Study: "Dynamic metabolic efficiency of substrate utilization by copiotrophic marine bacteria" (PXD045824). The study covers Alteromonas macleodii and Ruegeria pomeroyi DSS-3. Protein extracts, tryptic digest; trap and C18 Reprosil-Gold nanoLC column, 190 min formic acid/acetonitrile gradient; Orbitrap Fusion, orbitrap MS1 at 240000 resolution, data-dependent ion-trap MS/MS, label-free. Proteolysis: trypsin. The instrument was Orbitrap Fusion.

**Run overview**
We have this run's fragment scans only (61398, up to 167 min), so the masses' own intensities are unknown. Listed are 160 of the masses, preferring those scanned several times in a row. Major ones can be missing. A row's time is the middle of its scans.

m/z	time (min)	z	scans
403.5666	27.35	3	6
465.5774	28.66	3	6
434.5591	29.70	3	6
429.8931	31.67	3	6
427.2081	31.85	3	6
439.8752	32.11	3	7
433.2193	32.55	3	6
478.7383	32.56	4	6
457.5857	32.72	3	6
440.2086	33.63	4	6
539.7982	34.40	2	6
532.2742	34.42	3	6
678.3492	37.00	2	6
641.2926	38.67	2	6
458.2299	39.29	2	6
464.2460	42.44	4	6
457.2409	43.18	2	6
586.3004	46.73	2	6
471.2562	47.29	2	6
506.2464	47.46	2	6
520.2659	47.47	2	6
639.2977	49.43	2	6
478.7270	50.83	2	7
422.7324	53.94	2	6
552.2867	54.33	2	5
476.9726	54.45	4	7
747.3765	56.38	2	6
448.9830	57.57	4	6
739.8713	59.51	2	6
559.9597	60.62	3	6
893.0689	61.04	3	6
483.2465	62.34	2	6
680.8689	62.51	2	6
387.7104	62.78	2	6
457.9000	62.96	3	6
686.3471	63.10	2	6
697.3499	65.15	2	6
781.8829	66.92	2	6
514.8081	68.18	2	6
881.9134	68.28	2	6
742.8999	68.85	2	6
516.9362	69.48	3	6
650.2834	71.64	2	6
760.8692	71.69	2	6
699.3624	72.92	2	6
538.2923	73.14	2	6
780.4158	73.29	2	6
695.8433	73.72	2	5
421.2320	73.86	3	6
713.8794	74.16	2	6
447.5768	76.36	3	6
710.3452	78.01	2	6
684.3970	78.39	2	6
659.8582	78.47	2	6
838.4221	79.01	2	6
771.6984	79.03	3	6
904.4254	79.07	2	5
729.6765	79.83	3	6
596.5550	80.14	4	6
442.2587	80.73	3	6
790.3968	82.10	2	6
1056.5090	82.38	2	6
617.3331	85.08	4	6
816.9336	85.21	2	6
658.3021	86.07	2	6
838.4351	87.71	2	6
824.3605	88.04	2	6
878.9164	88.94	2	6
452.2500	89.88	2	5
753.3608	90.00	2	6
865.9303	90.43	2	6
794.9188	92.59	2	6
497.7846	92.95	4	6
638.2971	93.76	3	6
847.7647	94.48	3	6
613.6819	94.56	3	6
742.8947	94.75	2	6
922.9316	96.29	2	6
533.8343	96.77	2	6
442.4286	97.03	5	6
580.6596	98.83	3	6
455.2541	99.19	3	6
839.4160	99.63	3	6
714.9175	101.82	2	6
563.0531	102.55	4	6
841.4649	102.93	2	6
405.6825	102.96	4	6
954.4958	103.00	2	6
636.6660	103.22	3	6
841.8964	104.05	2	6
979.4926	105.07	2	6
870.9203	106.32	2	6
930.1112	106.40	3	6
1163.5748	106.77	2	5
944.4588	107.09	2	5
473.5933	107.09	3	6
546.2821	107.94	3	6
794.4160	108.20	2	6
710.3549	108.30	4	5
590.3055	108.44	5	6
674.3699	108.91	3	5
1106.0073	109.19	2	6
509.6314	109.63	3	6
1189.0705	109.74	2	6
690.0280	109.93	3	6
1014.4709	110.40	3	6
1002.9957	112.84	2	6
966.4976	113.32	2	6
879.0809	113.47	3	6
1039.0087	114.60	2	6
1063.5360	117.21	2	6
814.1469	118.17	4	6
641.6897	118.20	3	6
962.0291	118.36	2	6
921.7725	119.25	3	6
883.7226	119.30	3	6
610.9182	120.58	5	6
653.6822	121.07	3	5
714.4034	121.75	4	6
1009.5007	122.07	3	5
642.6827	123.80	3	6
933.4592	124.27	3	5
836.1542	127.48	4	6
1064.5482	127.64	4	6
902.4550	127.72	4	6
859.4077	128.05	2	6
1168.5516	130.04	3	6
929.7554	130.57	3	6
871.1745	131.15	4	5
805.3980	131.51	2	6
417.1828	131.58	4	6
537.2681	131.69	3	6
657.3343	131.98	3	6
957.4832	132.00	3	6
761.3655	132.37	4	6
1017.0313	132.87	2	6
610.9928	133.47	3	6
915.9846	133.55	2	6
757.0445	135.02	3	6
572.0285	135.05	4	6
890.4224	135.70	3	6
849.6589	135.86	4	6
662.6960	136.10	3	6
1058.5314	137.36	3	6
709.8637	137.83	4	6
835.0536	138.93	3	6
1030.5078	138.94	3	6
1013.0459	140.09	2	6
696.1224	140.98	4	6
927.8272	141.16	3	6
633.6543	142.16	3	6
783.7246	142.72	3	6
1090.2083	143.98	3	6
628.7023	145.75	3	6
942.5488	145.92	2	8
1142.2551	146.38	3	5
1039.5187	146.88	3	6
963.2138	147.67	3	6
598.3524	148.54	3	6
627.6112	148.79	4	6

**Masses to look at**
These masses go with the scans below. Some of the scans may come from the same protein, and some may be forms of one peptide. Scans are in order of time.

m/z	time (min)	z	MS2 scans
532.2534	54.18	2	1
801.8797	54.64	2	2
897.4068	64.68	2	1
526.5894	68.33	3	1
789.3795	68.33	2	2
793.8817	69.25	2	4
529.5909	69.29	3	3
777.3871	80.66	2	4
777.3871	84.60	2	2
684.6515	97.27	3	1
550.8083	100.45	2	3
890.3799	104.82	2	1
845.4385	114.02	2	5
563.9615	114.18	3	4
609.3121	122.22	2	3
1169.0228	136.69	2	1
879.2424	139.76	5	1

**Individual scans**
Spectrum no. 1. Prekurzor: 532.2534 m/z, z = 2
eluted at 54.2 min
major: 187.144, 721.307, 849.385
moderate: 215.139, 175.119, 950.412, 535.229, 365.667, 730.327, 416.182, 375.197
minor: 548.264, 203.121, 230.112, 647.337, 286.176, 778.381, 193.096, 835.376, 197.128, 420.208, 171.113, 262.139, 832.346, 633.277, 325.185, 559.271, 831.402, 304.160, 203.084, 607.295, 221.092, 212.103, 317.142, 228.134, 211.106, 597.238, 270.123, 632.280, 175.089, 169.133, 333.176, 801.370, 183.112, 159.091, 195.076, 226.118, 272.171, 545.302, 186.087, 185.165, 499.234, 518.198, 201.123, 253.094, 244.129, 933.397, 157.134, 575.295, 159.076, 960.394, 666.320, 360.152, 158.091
Best candidate: ITQWC[Carbamidomethyl]AER
Probability: 99%
Annotation: {"y1": 175.119, "y2": 304.160, "y3": 375.197, "y4": 535.229, "y5": 721.307, "y7": 950.412, "b2": 215.139, "y1-NH3": 158.091, "y4-NH3": 518.198, "y6-NH3": 832.346, "y6-H2O++": 416.182, "b2-H2O": 197.128, "b3-H2O": 325.185, "a2": 187.144, "int. TQ-H2O": 212.103, "int. TQ": 230.112, "imm. W": 159.091}

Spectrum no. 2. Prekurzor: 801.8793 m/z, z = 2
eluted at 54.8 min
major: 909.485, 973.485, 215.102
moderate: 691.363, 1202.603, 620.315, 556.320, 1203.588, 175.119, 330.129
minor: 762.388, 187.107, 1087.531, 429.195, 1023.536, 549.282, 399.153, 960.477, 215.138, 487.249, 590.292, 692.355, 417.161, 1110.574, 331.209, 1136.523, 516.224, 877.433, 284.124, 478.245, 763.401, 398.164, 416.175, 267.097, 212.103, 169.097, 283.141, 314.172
Best candidate: VDVDSNPNAAAAM[Oxidation]GVR
Probability: 99%
Annotation: {"y1": 175.119, "y3": 331.209, "y4": 478.245, "y5": 549.282, "y6": 620.315, "y7": 691.363, "y8": 762.388, "y10": 973.485, "y10++": 487.249, "y11": 1087.531, "b2": 215.102, "b3": 314.172, "b4": 429.195, "b5": 516.224, "y6-CH4SO": 556.320, "y10-CH4SO": 909.485, "y11-CH4SO": 1023.536, "a2": 187.107, "int. NP": 212.103, "int. PNA": 283.141, "int. DVD": 330.129, "int. VDSN": 416.175, "int. DVDS": 417.161}

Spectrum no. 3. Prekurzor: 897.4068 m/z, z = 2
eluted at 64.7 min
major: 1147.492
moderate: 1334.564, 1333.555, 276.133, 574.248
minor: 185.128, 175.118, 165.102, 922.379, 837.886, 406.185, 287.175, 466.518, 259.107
Best candidate: unknown

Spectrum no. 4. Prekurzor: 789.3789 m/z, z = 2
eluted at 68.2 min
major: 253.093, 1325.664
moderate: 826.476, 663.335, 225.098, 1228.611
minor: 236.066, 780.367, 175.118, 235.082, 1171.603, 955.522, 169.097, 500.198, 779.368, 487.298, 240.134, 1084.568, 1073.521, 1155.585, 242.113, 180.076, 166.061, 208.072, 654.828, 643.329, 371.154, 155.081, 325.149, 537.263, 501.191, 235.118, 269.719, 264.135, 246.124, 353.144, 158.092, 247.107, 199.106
Best candidate: DHPGSEEPLEQAIR
Probability: 99%
Annotation: {"y1": 175.118, "y4": 487.298, "y7": 826.476, "y8": 955.522, "y9": 1084.568, "y10": 1171.603, "y11": 1228.611, "y12": 1325.664, "y12++": 663.335, "b2": 253.093, "y1-NH3": 158.092, "y12-NH3++": 654.828, "b2-H2O": 235.082, "a2": 225.098, "prec-H2O++": 780.367, "int. PG": 155.081, "int. HP": 235.118, "int. PGS": 242.113, "int. PGSE": 371.154, "int. PGSEE": 500.198}

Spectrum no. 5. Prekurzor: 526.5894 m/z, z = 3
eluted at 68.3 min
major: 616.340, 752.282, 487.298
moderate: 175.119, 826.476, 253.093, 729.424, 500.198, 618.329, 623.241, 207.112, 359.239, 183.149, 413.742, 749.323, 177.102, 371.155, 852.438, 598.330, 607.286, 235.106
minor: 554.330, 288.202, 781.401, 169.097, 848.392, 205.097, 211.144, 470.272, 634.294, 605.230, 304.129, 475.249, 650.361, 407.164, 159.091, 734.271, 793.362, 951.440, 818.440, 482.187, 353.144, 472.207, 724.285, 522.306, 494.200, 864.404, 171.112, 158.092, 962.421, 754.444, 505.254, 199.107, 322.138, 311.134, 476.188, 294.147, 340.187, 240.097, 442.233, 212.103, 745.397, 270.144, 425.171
Same neutral mass as scan 4, in a different charge state and at about the same time. The peaks in common include scan 4's b2, y1, y4 and y7.
Best candidate: DHPGSEEPLEQAIR
Probability: 99%
Annotation: {"y1": 175.119, "y2": 288.202, "y3": 359.239, "y4": 487.298, "y5": 616.340, "y6": 729.424, "y7": 826.476, "y7++": 413.742, "b2": 253.093, "b4": 407.164, "b5": 494.200, "b6": 623.241, "b7": 752.282, "b8++": 425.171, "b9": 962.421, "y1-NH3": 158.092, "y4-NH3": 470.272, "y5-H2O": 598.330, "b5-H2O": 476.188, "b6-H2O": 605.230, "b7-H2O": 734.271, "a7": 724.285, "int. PL-CO": 183.149, "int. PL": 211.144, "int. EPL": 340.187, "int. PGSE": 371.155, "int. PGSEE": 500.198}

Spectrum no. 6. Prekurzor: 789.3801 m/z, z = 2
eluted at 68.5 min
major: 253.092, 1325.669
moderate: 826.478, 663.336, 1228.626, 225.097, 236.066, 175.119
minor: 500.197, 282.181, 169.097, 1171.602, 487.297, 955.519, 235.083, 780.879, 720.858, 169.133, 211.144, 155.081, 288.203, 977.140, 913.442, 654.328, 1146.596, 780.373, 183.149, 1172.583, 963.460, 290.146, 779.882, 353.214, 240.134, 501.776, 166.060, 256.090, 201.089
Same neutral mass as scan 5, in a different charge state and at about the same time. Shared peaks include that scan's b2, y1, y2, y4 and y7.
Best candidate: DHPGSEEPLEQAIR
Probability: 99%
Annotation: {"y1": 175.119, "y2": 288.203, "y4": 487.297, "y7": 826.478, "y8": 955.519, "y10": 1171.602, "y11": 1228.626, "y12": 1325.669, "y12++": 663.336, "b2": 253.092, "y12-H2O++": 654.328, "b2-H2O": 235.083, "a2": 225.097, "prec-H2O++": 780.373, "int. PG": 155.081, "int. PL-CO": 183.149, "int. PL": 211.144, "int. PGSEE": 500.197, "prec-H2O++ M+1": 780.879}

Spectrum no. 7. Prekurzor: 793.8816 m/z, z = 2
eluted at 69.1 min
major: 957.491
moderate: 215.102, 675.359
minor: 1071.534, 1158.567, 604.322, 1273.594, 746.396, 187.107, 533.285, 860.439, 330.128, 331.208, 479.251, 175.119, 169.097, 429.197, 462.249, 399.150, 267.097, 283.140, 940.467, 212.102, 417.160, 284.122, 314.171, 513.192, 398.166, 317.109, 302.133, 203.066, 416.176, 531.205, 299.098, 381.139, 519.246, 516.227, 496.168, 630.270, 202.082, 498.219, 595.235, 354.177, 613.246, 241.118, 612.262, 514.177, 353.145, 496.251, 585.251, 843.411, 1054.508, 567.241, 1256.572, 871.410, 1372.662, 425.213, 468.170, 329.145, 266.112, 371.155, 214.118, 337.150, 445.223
Relative to scan 2, this peptide measures about 16.00 Da lighter. Shared peaks include that scan's b2, b3, b4, b5, y1 and y3. Shifted by that mass: that scan's y4 to 462.249, y5 to 533.285, y6 to 604.322, y7 to 675.359, y8 to 746.396.
Best candidate: VDVDSNPNAAAAMGVR
Probability: 99%
Annotation: {"y1": 175.119, "y3": 331.208, "y4": 462.249, "y5": 533.285, "y6": 604.322, "y7": 675.359, "y8": 746.396, "y9": 860.439, "y10": 957.491, "y10++": 479.251, "y11": 1071.534, "y12": 1158.567, "y13": 1273.594, "y14": 1372.662, "b2": 215.102, "b3": 314.171, "b4": 429.197, "b5": 516.227, "b6": 630.270, "y4-NH3": 445.223, "y9-NH3": 843.411, "y10-NH3": 940.467, "y11-NH3": 1054.508, "b5-H2O": 498.219, "b6-H2O": 612.262, "b6-NH3": 613.246, "a2": 187.107, "int. SN": 202.082, "int. DS": 203.066, "int. NP": 212.102, "int. AAA": 214.118, "int. PNA": 283.140, "int. VDS-H2O": 284.122, "int. DSN-H2O": 299.098, "int. VDS": 302.133, "int. DSN": 317.109, "int. DVD": 330.128, "int. PNAA": 354.177, "int. VDSN": 416.176, "int. DVDS": 417.160, "int. PNAAA": 425.213, "int. PNAAAA": 496.251}

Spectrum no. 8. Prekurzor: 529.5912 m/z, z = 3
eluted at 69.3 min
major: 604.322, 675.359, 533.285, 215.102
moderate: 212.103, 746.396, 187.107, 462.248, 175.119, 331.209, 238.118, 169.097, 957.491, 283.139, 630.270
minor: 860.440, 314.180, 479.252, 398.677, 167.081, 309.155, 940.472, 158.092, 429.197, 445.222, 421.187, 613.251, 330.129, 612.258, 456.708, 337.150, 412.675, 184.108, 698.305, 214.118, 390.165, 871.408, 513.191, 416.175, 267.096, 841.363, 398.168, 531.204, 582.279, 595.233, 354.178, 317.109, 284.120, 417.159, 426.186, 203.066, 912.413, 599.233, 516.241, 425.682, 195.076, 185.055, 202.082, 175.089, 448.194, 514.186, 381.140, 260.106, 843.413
The same neutral mass as scan 7, at another charge and at about the same time. The peaks in common include that scan's y4, y5, y6, y7, y8, y9, y10 and y10++.
Best candidate: VDVDSNPNAAAAMGVR
Probability: 99%
Annotation: {"y1": 175.119, "y3": 331.209, "y4": 462.248, "y5": 533.285, "y6": 604.322, "y7": 675.359, "y8": 746.396, "y9": 860.440, "y10": 957.491, "y10++": 479.252, "b2": 215.102, "b4": 429.197, "b6": 630.270, "b8": 841.363, "y1-NH3": 158.092, "y3-NH3": 314.180, "y4-NH3": 445.222, "y9-NH3": 843.413, "y10-NH3": 940.472, "b6-H2O": 612.258, "b6-NH3": 613.251, "a2": 187.107, "int. NP-CO": 184.108, "int. DS-H2O": 185.055, "int. SN": 202.082, "int. DS": 203.066, "int. NP": 212.103, "int. AAA": 214.118, "int. AMG": 260.106, "int. PNA": 283.139, "int. DSN": 317.109, "int. DVD": 330.129, "int. PNAA": 354.178, "int. VDSN": 416.175, "int. DVDS": 417.159}

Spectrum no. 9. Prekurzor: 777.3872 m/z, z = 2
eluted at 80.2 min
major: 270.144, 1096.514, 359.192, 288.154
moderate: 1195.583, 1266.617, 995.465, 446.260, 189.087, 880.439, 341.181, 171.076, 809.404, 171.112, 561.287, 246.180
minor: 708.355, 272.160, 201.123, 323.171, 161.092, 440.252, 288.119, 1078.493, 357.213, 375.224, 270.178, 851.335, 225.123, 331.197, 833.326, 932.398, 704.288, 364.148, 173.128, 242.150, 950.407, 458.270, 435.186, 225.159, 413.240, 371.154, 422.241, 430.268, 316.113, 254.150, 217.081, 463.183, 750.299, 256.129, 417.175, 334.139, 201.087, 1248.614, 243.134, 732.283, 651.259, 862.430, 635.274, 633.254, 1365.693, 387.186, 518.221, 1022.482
Best candidate: STVAVTDATFDAEVK
Probability: 99%
Annotation: {"y2": 246.180, "y3": 375.224, "y4": 446.260, "y5": 561.287, "y6": 708.355, "y7": 809.404, "y8": 880.439, "y9": 995.465, "y10": 1096.514, "y11": 1195.583, "y12": 1266.617, "y13": 1365.693, "b2": 189.087, "b3": 288.154, "b4": 359.192, "y3-H2O": 357.213, "y8-H2O": 862.430, "y10-H2O": 1078.493, "y12-H2O": 1248.614, "b2-H2O": 171.076, "b3-H2O": 270.144, "b4-H2O": 341.181, "b5-H2O": 440.252, "a2": 161.092, "a4": 331.197, "int. VA": 171.112, "int. TV-CO": 173.128, "int. AE": 201.087, "int. TV": 201.123, "int. TD": 217.081, "int. TVA-H2O": 254.150, "int. VAV": 270.178, "int. TVA": 272.160, "int. TDA": 288.119, "int. DAE": 316.113, "int. FDA": 334.139, "int. TFD": 364.148, "int. AVTD": 387.186, "int. DATF": 435.186, "int. FDAE": 463.183}

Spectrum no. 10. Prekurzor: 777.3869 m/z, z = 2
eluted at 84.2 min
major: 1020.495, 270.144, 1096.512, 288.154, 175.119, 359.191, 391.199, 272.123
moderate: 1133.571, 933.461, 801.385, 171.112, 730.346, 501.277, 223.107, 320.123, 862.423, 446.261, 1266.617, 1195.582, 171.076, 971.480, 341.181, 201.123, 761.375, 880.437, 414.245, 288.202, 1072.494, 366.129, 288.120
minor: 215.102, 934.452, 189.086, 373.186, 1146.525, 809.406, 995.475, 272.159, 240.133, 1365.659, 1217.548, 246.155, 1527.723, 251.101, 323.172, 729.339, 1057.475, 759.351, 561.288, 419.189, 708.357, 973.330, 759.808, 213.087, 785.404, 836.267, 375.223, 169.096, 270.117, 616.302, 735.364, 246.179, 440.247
Same precursor as scan 9, but 4 min later. Shared peaks include that scan's y5, y6, y7, y8, y9, y10, y11 and y12.
Best candidate: STVAVTDATFDAEVK
Probability: 99%
Annotation: {"y2": 246.179, "y3": 375.223, "y4": 446.261, "y5": 561.288, "y6": 708.357, "y7": 809.406, "y8": 880.437, "y9": 995.475, "y10": 1096.512, "y11": 1195.582, "y12": 1266.617, "b2": 189.086, "b3": 288.154, "b4": 359.191, "y8-H2O": 862.423, "b2-H2O": 171.076, "b3-H2O": 270.144, "b4-H2O": 341.181, "b5-H2O": 440.247, "int. TVA": 272.159, "int. TDA": 288.120}

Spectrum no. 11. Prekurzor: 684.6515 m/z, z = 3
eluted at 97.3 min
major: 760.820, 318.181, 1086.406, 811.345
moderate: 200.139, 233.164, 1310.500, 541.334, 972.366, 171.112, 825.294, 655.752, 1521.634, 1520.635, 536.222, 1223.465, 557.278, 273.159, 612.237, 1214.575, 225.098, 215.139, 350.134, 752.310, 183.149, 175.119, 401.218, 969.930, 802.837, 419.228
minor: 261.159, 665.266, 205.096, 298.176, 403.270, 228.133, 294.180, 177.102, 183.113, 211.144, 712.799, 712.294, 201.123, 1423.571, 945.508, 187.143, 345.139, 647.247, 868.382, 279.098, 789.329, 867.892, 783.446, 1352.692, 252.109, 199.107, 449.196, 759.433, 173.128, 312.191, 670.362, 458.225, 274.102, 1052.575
Best candidate: IGFITPLSHNFC[Carbamidomethyl]ESC[Carbamidomethyl]NR
Probability: 99%
Annotation: {"y1": 175.119, "y3": 449.196, "y3++": 225.098, "y4": 536.222, "y5": 665.266, "y6": 825.294, "y7": 972.366, "y8": 1086.406, "y9": 1223.465, "y9++": 612.237, "y10": 1310.500, "y10++": 655.752, "y11": 1423.571, "y11++": 712.294, "y12": 1520.635, "y12++": 760.820, "y13++": 811.345, "y14++": 867.892, "y16++": 969.930, "b2": 171.112, "b3": 318.181, "y12-NH3++": 752.310, "y13-NH3++": 802.837, "int. LS-CO": 173.128, "int. GF-CO": 177.102, "int. LS-H2O": 183.113, "int. PL-CO": 183.149, "int. IT-CO": 187.143, "int. TP": 199.107, "int. LS": 201.123, "int. GF": 205.096, "int. PL": 211.144, "int. IT": 215.139, "int. FI-CO": 233.164, "int. HN": 252.109, "int. FI": 261.159, "int. ITP-H2O": 294.180, "int. PLS": 298.176, "int. ITP": 312.191, "int. GFIT": 419.228, "y11++ M+1": 712.799, "y12 M+1": 1521.634}
Probable second peptide in the scan: NLYDAYVNDSDLIGTHSR/3 at m/z 684.99, with b2 228.133, y5 557.278, y6 670.362, y7 783.446, y11 1214.575

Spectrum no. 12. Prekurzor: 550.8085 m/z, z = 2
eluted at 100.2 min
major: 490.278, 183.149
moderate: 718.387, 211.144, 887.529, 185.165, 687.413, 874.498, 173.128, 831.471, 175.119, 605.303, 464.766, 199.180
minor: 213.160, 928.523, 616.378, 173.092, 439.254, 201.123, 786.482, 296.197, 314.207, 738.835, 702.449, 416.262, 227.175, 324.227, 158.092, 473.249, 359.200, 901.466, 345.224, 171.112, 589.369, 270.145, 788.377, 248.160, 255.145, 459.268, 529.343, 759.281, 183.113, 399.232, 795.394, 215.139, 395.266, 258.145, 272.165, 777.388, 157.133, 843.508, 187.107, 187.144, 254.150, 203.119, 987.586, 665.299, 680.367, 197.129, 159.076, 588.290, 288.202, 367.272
Best candidate: TAPLIDPFAR
Probability: 99%
Annotation: {"y1": 175.119, "y4": 490.278, "y5": 605.303, "y6": 718.387, "y7": 831.471, "y8": 928.523, "y8++": 464.766, "b2": 173.092, "b3": 270.145, "y1-NH3": 158.092, "y4-NH3": 473.249, "int. PLI": 324.227, "int. APLI": 395.266, "int. PLID": 439.254}

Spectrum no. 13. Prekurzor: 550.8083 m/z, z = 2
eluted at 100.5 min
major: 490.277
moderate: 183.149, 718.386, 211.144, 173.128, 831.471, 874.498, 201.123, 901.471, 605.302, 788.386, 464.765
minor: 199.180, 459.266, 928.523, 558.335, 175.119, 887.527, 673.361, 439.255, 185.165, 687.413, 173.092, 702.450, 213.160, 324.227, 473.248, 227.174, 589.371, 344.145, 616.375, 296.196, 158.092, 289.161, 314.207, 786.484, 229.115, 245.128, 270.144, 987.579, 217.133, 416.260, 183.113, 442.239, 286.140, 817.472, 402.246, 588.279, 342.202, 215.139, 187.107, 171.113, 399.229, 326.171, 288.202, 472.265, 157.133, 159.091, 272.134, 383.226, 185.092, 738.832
Same precursor as scan 12 and at about the same time. Shared peaks include scan 12's b3, y1, y4, y5, y6, y7, y8 and y8++.
Best candidate: TAPLIDPFAR
Probability: 99%
Annotation: {"y1": 175.119, "y4": 490.277, "y5": 605.302, "y6": 718.386, "y7": 831.471, "y8": 928.523, "y8++": 464.765, "b2": 173.092, "b3": 270.144, "b4": 383.226, "y1-NH3": 158.092, "y4-H2O": 472.265, "y4-NH3": 473.248, "y5-NH3": 588.279, "int. PL-CO": 183.149, "int. LI-CO": 199.180, "int. PL": 211.144, "int. PF-CO": 217.133, "int. LI": 227.174, "int. PF": 245.128, "int. PLI": 324.227, "int. IDP": 326.171, "int. LID": 342.202, "int. PLID": 439.255}

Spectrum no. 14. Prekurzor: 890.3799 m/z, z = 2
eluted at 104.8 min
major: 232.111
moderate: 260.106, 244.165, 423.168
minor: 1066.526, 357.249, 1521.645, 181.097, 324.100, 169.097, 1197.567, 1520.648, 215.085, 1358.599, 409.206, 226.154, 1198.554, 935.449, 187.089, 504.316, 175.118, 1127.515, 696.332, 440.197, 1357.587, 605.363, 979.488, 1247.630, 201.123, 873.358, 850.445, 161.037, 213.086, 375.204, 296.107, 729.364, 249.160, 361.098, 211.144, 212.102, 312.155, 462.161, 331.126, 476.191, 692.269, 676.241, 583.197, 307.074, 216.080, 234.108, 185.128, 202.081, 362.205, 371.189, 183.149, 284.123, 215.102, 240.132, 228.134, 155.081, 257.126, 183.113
Best candidate: C[Carbamidomethyl]VYC[Carbamidomethyl]MSENMTFLPK
Probability: 99%
Annotation: {"y2": 244.165, "y3": 357.249, "y4": 504.316, "y5": 605.363, "y7": 850.445, "y8": 979.488, "y9": 1066.526, "y10": 1197.567, "y11": 1357.587, "y12": 1520.648, "b2": 260.106, "b3": 423.168, "b4": 583.197, "y2-H2O": 226.154, "a2": 232.111, "int. LP-CO": 183.149, "int. LP": 211.144, "int. YC[Carbamidomethyl]-CO": 296.107, "int. YC[Carbamidomethyl]": 324.100, "int. SEN": 331.126, "int. TFL": 362.205, "int. MSEN": 462.161, "y12 M+1": 1521.645}
Probable second peptide in the scan: APQGAAEAPAAPPVDLSPDWPADAPMK/3 at m/z 890.76, with b2 169.097, y3 375.204, b8 696.332, b11 935.449, y10 1127.515

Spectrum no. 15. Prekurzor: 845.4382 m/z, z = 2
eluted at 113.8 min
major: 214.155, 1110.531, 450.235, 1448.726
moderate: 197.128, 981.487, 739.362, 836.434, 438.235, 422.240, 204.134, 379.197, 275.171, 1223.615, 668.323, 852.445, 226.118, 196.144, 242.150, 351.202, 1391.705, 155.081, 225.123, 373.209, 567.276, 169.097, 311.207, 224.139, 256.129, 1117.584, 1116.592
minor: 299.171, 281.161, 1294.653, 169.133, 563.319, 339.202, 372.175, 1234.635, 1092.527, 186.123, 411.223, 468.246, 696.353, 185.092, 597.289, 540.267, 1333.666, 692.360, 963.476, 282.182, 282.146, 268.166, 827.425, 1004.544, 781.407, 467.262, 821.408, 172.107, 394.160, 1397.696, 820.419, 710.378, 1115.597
Best candidate: QIGPALEELATEYAGK
Probability: 99%
Annotation: {"y2": 204.134, "y3": 275.171, "y4": 438.235, "y5": 567.276, "y6": 668.323, "y7": 739.362, "y8": 852.445, "y9": 981.487, "y10": 1110.531, "y11": 1223.615, "y12": 1294.653, "y13": 1391.705, "y13++": 696.353, "y14": 1448.726, "y15++": 781.407, "b2": 242.150, "b3": 299.171, "b5": 467.262, "y2-H2O": 186.123, "y9-H2O": 963.476, "y10-H2O": 1092.527, "b2-H2O": 224.139, "b2-NH3": 225.123, "b3-H2O": 281.161, "b3-NH3": 282.146, "b4-NH3": 379.197, "b5-NH3": 450.235, "b6-NH3": 563.319, "b7-NH3": 692.360, "b8-H2O": 820.419, "b8-NH3": 821.408, "b10-H2O": 1004.544, "b12-H2O": 1234.635, "b13-H2O": 1397.696, "a2": 214.155, "prec-H2O++": 836.434, "int. GP": 155.081, "int. PA": 169.097, "int. GPA": 226.118, "int. IGP": 268.166, "int. PAL": 282.182, "int. IGPA": 339.202, "int. LEE": 372.175, "int. TEY": 394.160, "int. PALE": 411.223, "int. PALEE": 540.267}

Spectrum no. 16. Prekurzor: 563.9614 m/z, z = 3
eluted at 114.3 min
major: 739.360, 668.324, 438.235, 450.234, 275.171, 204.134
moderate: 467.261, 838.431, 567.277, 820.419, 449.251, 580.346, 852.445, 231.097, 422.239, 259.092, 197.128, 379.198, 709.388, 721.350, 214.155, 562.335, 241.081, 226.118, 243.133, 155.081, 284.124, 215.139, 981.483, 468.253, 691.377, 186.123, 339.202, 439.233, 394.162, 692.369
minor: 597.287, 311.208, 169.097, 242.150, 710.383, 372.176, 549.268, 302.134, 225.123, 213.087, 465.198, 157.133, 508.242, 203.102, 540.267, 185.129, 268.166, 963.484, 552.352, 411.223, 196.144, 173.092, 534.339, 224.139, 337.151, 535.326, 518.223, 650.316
The same neutral mass as scan 15, at another charge. Recurring here: scan 15's y2, y3, y4, y5, y6, y7, y8 and y9.
Best candidate: QIGPALEELATEYAGK
Probability: 99%
Annotation: {"y2": 204.134, "y3": 275.171, "y4": 438.235, "y5": 567.277, "y6": 668.324, "y7": 739.360, "y8": 852.445, "y9": 981.483, "b2": 242.150, "b5": 467.261, "b6": 580.346, "b7": 709.388, "b8": 838.431, "y2-H2O": 186.123, "y5-H2O": 549.268, "y6-H2O": 650.316, "y7-H2O": 721.350, "y9-H2O": 963.484, "b2-H2O": 224.139, "b2-NH3": 225.123, "b4-NH3": 379.198, "b5-H2O": 449.251, "b5-NH3": 450.234, "b6-H2O": 562.335, "b7-H2O": 691.377, "b8-H2O": 820.419, "a2": 214.155, "a6": 552.352, "int. GP": 155.081, "int. AL-CO": 157.133, "int. PA": 169.097, "int. AT": 173.092, "int. AL": 185.129, "int. TE-CO": 203.102, "int. TE-H2O": 213.087, "int. LE-CO": 215.139, "int. GPA": 226.118, "int. TE": 231.097, "int. EE-H2O": 241.081, "int. LE": 243.133, "int. EE": 259.092, "int. IGP": 268.166, "int. ATE-H2O": 284.124, "int. ATE": 302.134, "int. IGPA": 339.202, "int. LEE": 372.176, "int. TEY": 394.162, "int. PALE": 411.223, "int. ATEY": 465.198, "int. PALEE": 540.267}

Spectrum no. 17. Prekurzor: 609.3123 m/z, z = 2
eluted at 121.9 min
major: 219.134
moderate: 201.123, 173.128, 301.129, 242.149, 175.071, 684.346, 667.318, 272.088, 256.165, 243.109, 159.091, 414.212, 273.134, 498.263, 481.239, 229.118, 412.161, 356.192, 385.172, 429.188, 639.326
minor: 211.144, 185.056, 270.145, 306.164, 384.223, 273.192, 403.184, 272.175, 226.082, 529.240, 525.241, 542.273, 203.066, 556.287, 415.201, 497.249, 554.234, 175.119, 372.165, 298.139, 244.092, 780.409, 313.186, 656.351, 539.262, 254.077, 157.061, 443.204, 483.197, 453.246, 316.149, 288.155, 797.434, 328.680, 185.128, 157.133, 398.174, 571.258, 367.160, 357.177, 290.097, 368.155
Best candidate: AALQNWIDSSI
Probability: 99%
Annotation: {"y2": 219.134, "y3": 306.164, "b3": 256.165, "b4": 384.223, "b5": 498.263, "b6": 684.346, "b7": 797.434, "y2-H2O": 201.123, "y3-H2O": 288.155, "y4-H2O": 403.184, "b5-NH3": 481.239, "b6-NH3": 667.318, "b7-NH3": 780.409, "a6": 656.351, "int. DSS-H2O": 272.088, "int. DSS": 290.097, "int. IDS-H2O": 298.139, "int. ALQ": 313.186, "int. IDS": 316.149, "int. LQN": 356.192, "int. NWI": 414.212, "int. QNW": 429.188, "int. NWID": 529.240, "int. LQNW": 542.273, "imm. W": 159.091}

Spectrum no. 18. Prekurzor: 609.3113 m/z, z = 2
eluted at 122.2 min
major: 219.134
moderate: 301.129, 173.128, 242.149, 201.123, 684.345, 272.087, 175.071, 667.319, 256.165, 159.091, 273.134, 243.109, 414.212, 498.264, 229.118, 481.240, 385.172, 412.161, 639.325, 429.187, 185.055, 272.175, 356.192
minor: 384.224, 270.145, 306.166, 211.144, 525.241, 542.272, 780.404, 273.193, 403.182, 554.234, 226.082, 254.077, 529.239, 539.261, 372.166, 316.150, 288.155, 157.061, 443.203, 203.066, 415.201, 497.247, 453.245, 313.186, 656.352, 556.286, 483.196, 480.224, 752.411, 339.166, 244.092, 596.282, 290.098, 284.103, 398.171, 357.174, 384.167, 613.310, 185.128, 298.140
Same precursor as scan 17 and at about the same time. Shared peaks include that scan's b3, b4, b5, b6, y2 and y3.
Best candidate: AALQNWIDSSI
Probability: 99%
Annotation: {"y2": 219.134, "y3": 306.166, "b3": 256.165, "b4": 384.224, "b5": 498.264, "b6": 684.345, "y2-H2O": 201.123, "y3-H2O": 288.155, "y4-H2O": 403.182, "b5-NH3": 481.240, "b6-NH3": 667.319, "b7-NH3": 780.404, "a6": 656.352, "int. DSS-H2O": 272.087, "int. DSS": 290.098, "int. IDS-H2O": 298.140, "int. ALQ": 313.186, "int. IDS": 316.150, "int. LQN": 356.192, "int. NWI": 414.212, "int. QNW": 429.187, "int. NWID": 529.239, "int. LQNW": 542.272, "imm. W": 159.091}

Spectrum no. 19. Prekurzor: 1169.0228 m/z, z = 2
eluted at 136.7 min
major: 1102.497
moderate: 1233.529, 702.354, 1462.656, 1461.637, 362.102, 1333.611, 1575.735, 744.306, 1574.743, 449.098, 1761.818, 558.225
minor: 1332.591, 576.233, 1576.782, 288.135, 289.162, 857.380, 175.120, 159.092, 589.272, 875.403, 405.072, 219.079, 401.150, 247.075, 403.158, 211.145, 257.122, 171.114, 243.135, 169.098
Best candidate: DMDLTWIEVMPMGDIGNENR as its M+1 isotope
Probability: 99%
Annotation: {"y1": 175.120, "y2": 289.162, "y5": 589.272, "y6": 702.354, "y10": 1102.497, "y11": 1233.529, "y12": 1332.591, "y13": 1461.637, "y14": 1574.743, "b2": 247.075, "b3": 362.102, "b5": 576.233, "b7": 875.403, "b12": 1462.656, "b5-H2O": 558.225, "b6-H2O": 744.306, "b7-H2O": 857.380, "a2": 219.079, "int. IG": 171.114, "int. IE": 243.135, "int. TW": 288.135, "int. PMGD": 401.150, "imm. W": 159.092, "y14 M+1": 1575.735}

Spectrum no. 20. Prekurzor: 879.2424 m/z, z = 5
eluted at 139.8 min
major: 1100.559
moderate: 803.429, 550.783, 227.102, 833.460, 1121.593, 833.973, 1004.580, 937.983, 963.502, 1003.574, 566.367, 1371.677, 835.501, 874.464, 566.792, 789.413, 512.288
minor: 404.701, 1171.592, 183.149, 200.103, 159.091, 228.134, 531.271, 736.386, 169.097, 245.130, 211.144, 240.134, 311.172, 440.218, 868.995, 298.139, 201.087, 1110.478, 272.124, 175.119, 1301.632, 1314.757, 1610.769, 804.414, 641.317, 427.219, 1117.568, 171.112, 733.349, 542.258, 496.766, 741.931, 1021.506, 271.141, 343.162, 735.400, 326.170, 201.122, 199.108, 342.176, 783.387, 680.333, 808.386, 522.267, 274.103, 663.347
Best candidate: no confident match

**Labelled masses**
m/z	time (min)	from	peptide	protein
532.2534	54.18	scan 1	ITQWC[Carbamidomethyl]AER	moaA
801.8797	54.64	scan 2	VDVDSNPNAAAAM[Oxidation]GVR	trx
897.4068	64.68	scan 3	not assigned	-
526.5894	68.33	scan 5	DHPGSEEPLEQAIR	moaA
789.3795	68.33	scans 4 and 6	DHPGSEEPLEQAIR	moaA
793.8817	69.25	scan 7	VDVDSNPNAAAAMGVR	trx
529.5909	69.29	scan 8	VDVDSNPNAAAAMGVR	trx
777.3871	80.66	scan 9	STVAVTDATFDAEVK	trx
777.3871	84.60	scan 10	STVAVTDATFDAEVK	trx
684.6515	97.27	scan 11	IGFITPLSHNFC[Carbamidomethyl]ESC[Carbamidomethyl]NR	moaA
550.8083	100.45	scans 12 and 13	TAPLIDPFAR	moaA
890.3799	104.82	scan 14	C[Carbamidomethyl]VYC[Carbamidomethyl]MSENMTFLPK	moaA
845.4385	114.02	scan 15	QIGPALEELATEYAGK	trx
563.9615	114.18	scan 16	QIGPALEELATEYAGK	trx
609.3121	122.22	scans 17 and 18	AALQNWIDSSI	trx
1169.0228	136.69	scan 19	DMDLTWIEVMPMGDIGNENR as its M+1 isotope	moaA
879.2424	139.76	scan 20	not assigned	-

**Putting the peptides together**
- Scans 1, 4, 5, 6, 11, 12, 13, 14 and 19: 6 peptides of GTP 3',8-cyclase (moaA, A0A850LKD1). These scans cover residues 2-11, 28-41, 177-204, 247-263 and 290-303 of its 335 residues.
- Scans 2, 7, 8, 9, 10, 15, 16, 17 and 18: 4 peptides of Thioredoxin (trx, Q5LLP8). These scans cover residues 2-16, 36-51, 57-72 and 96-106 of its 106 residues.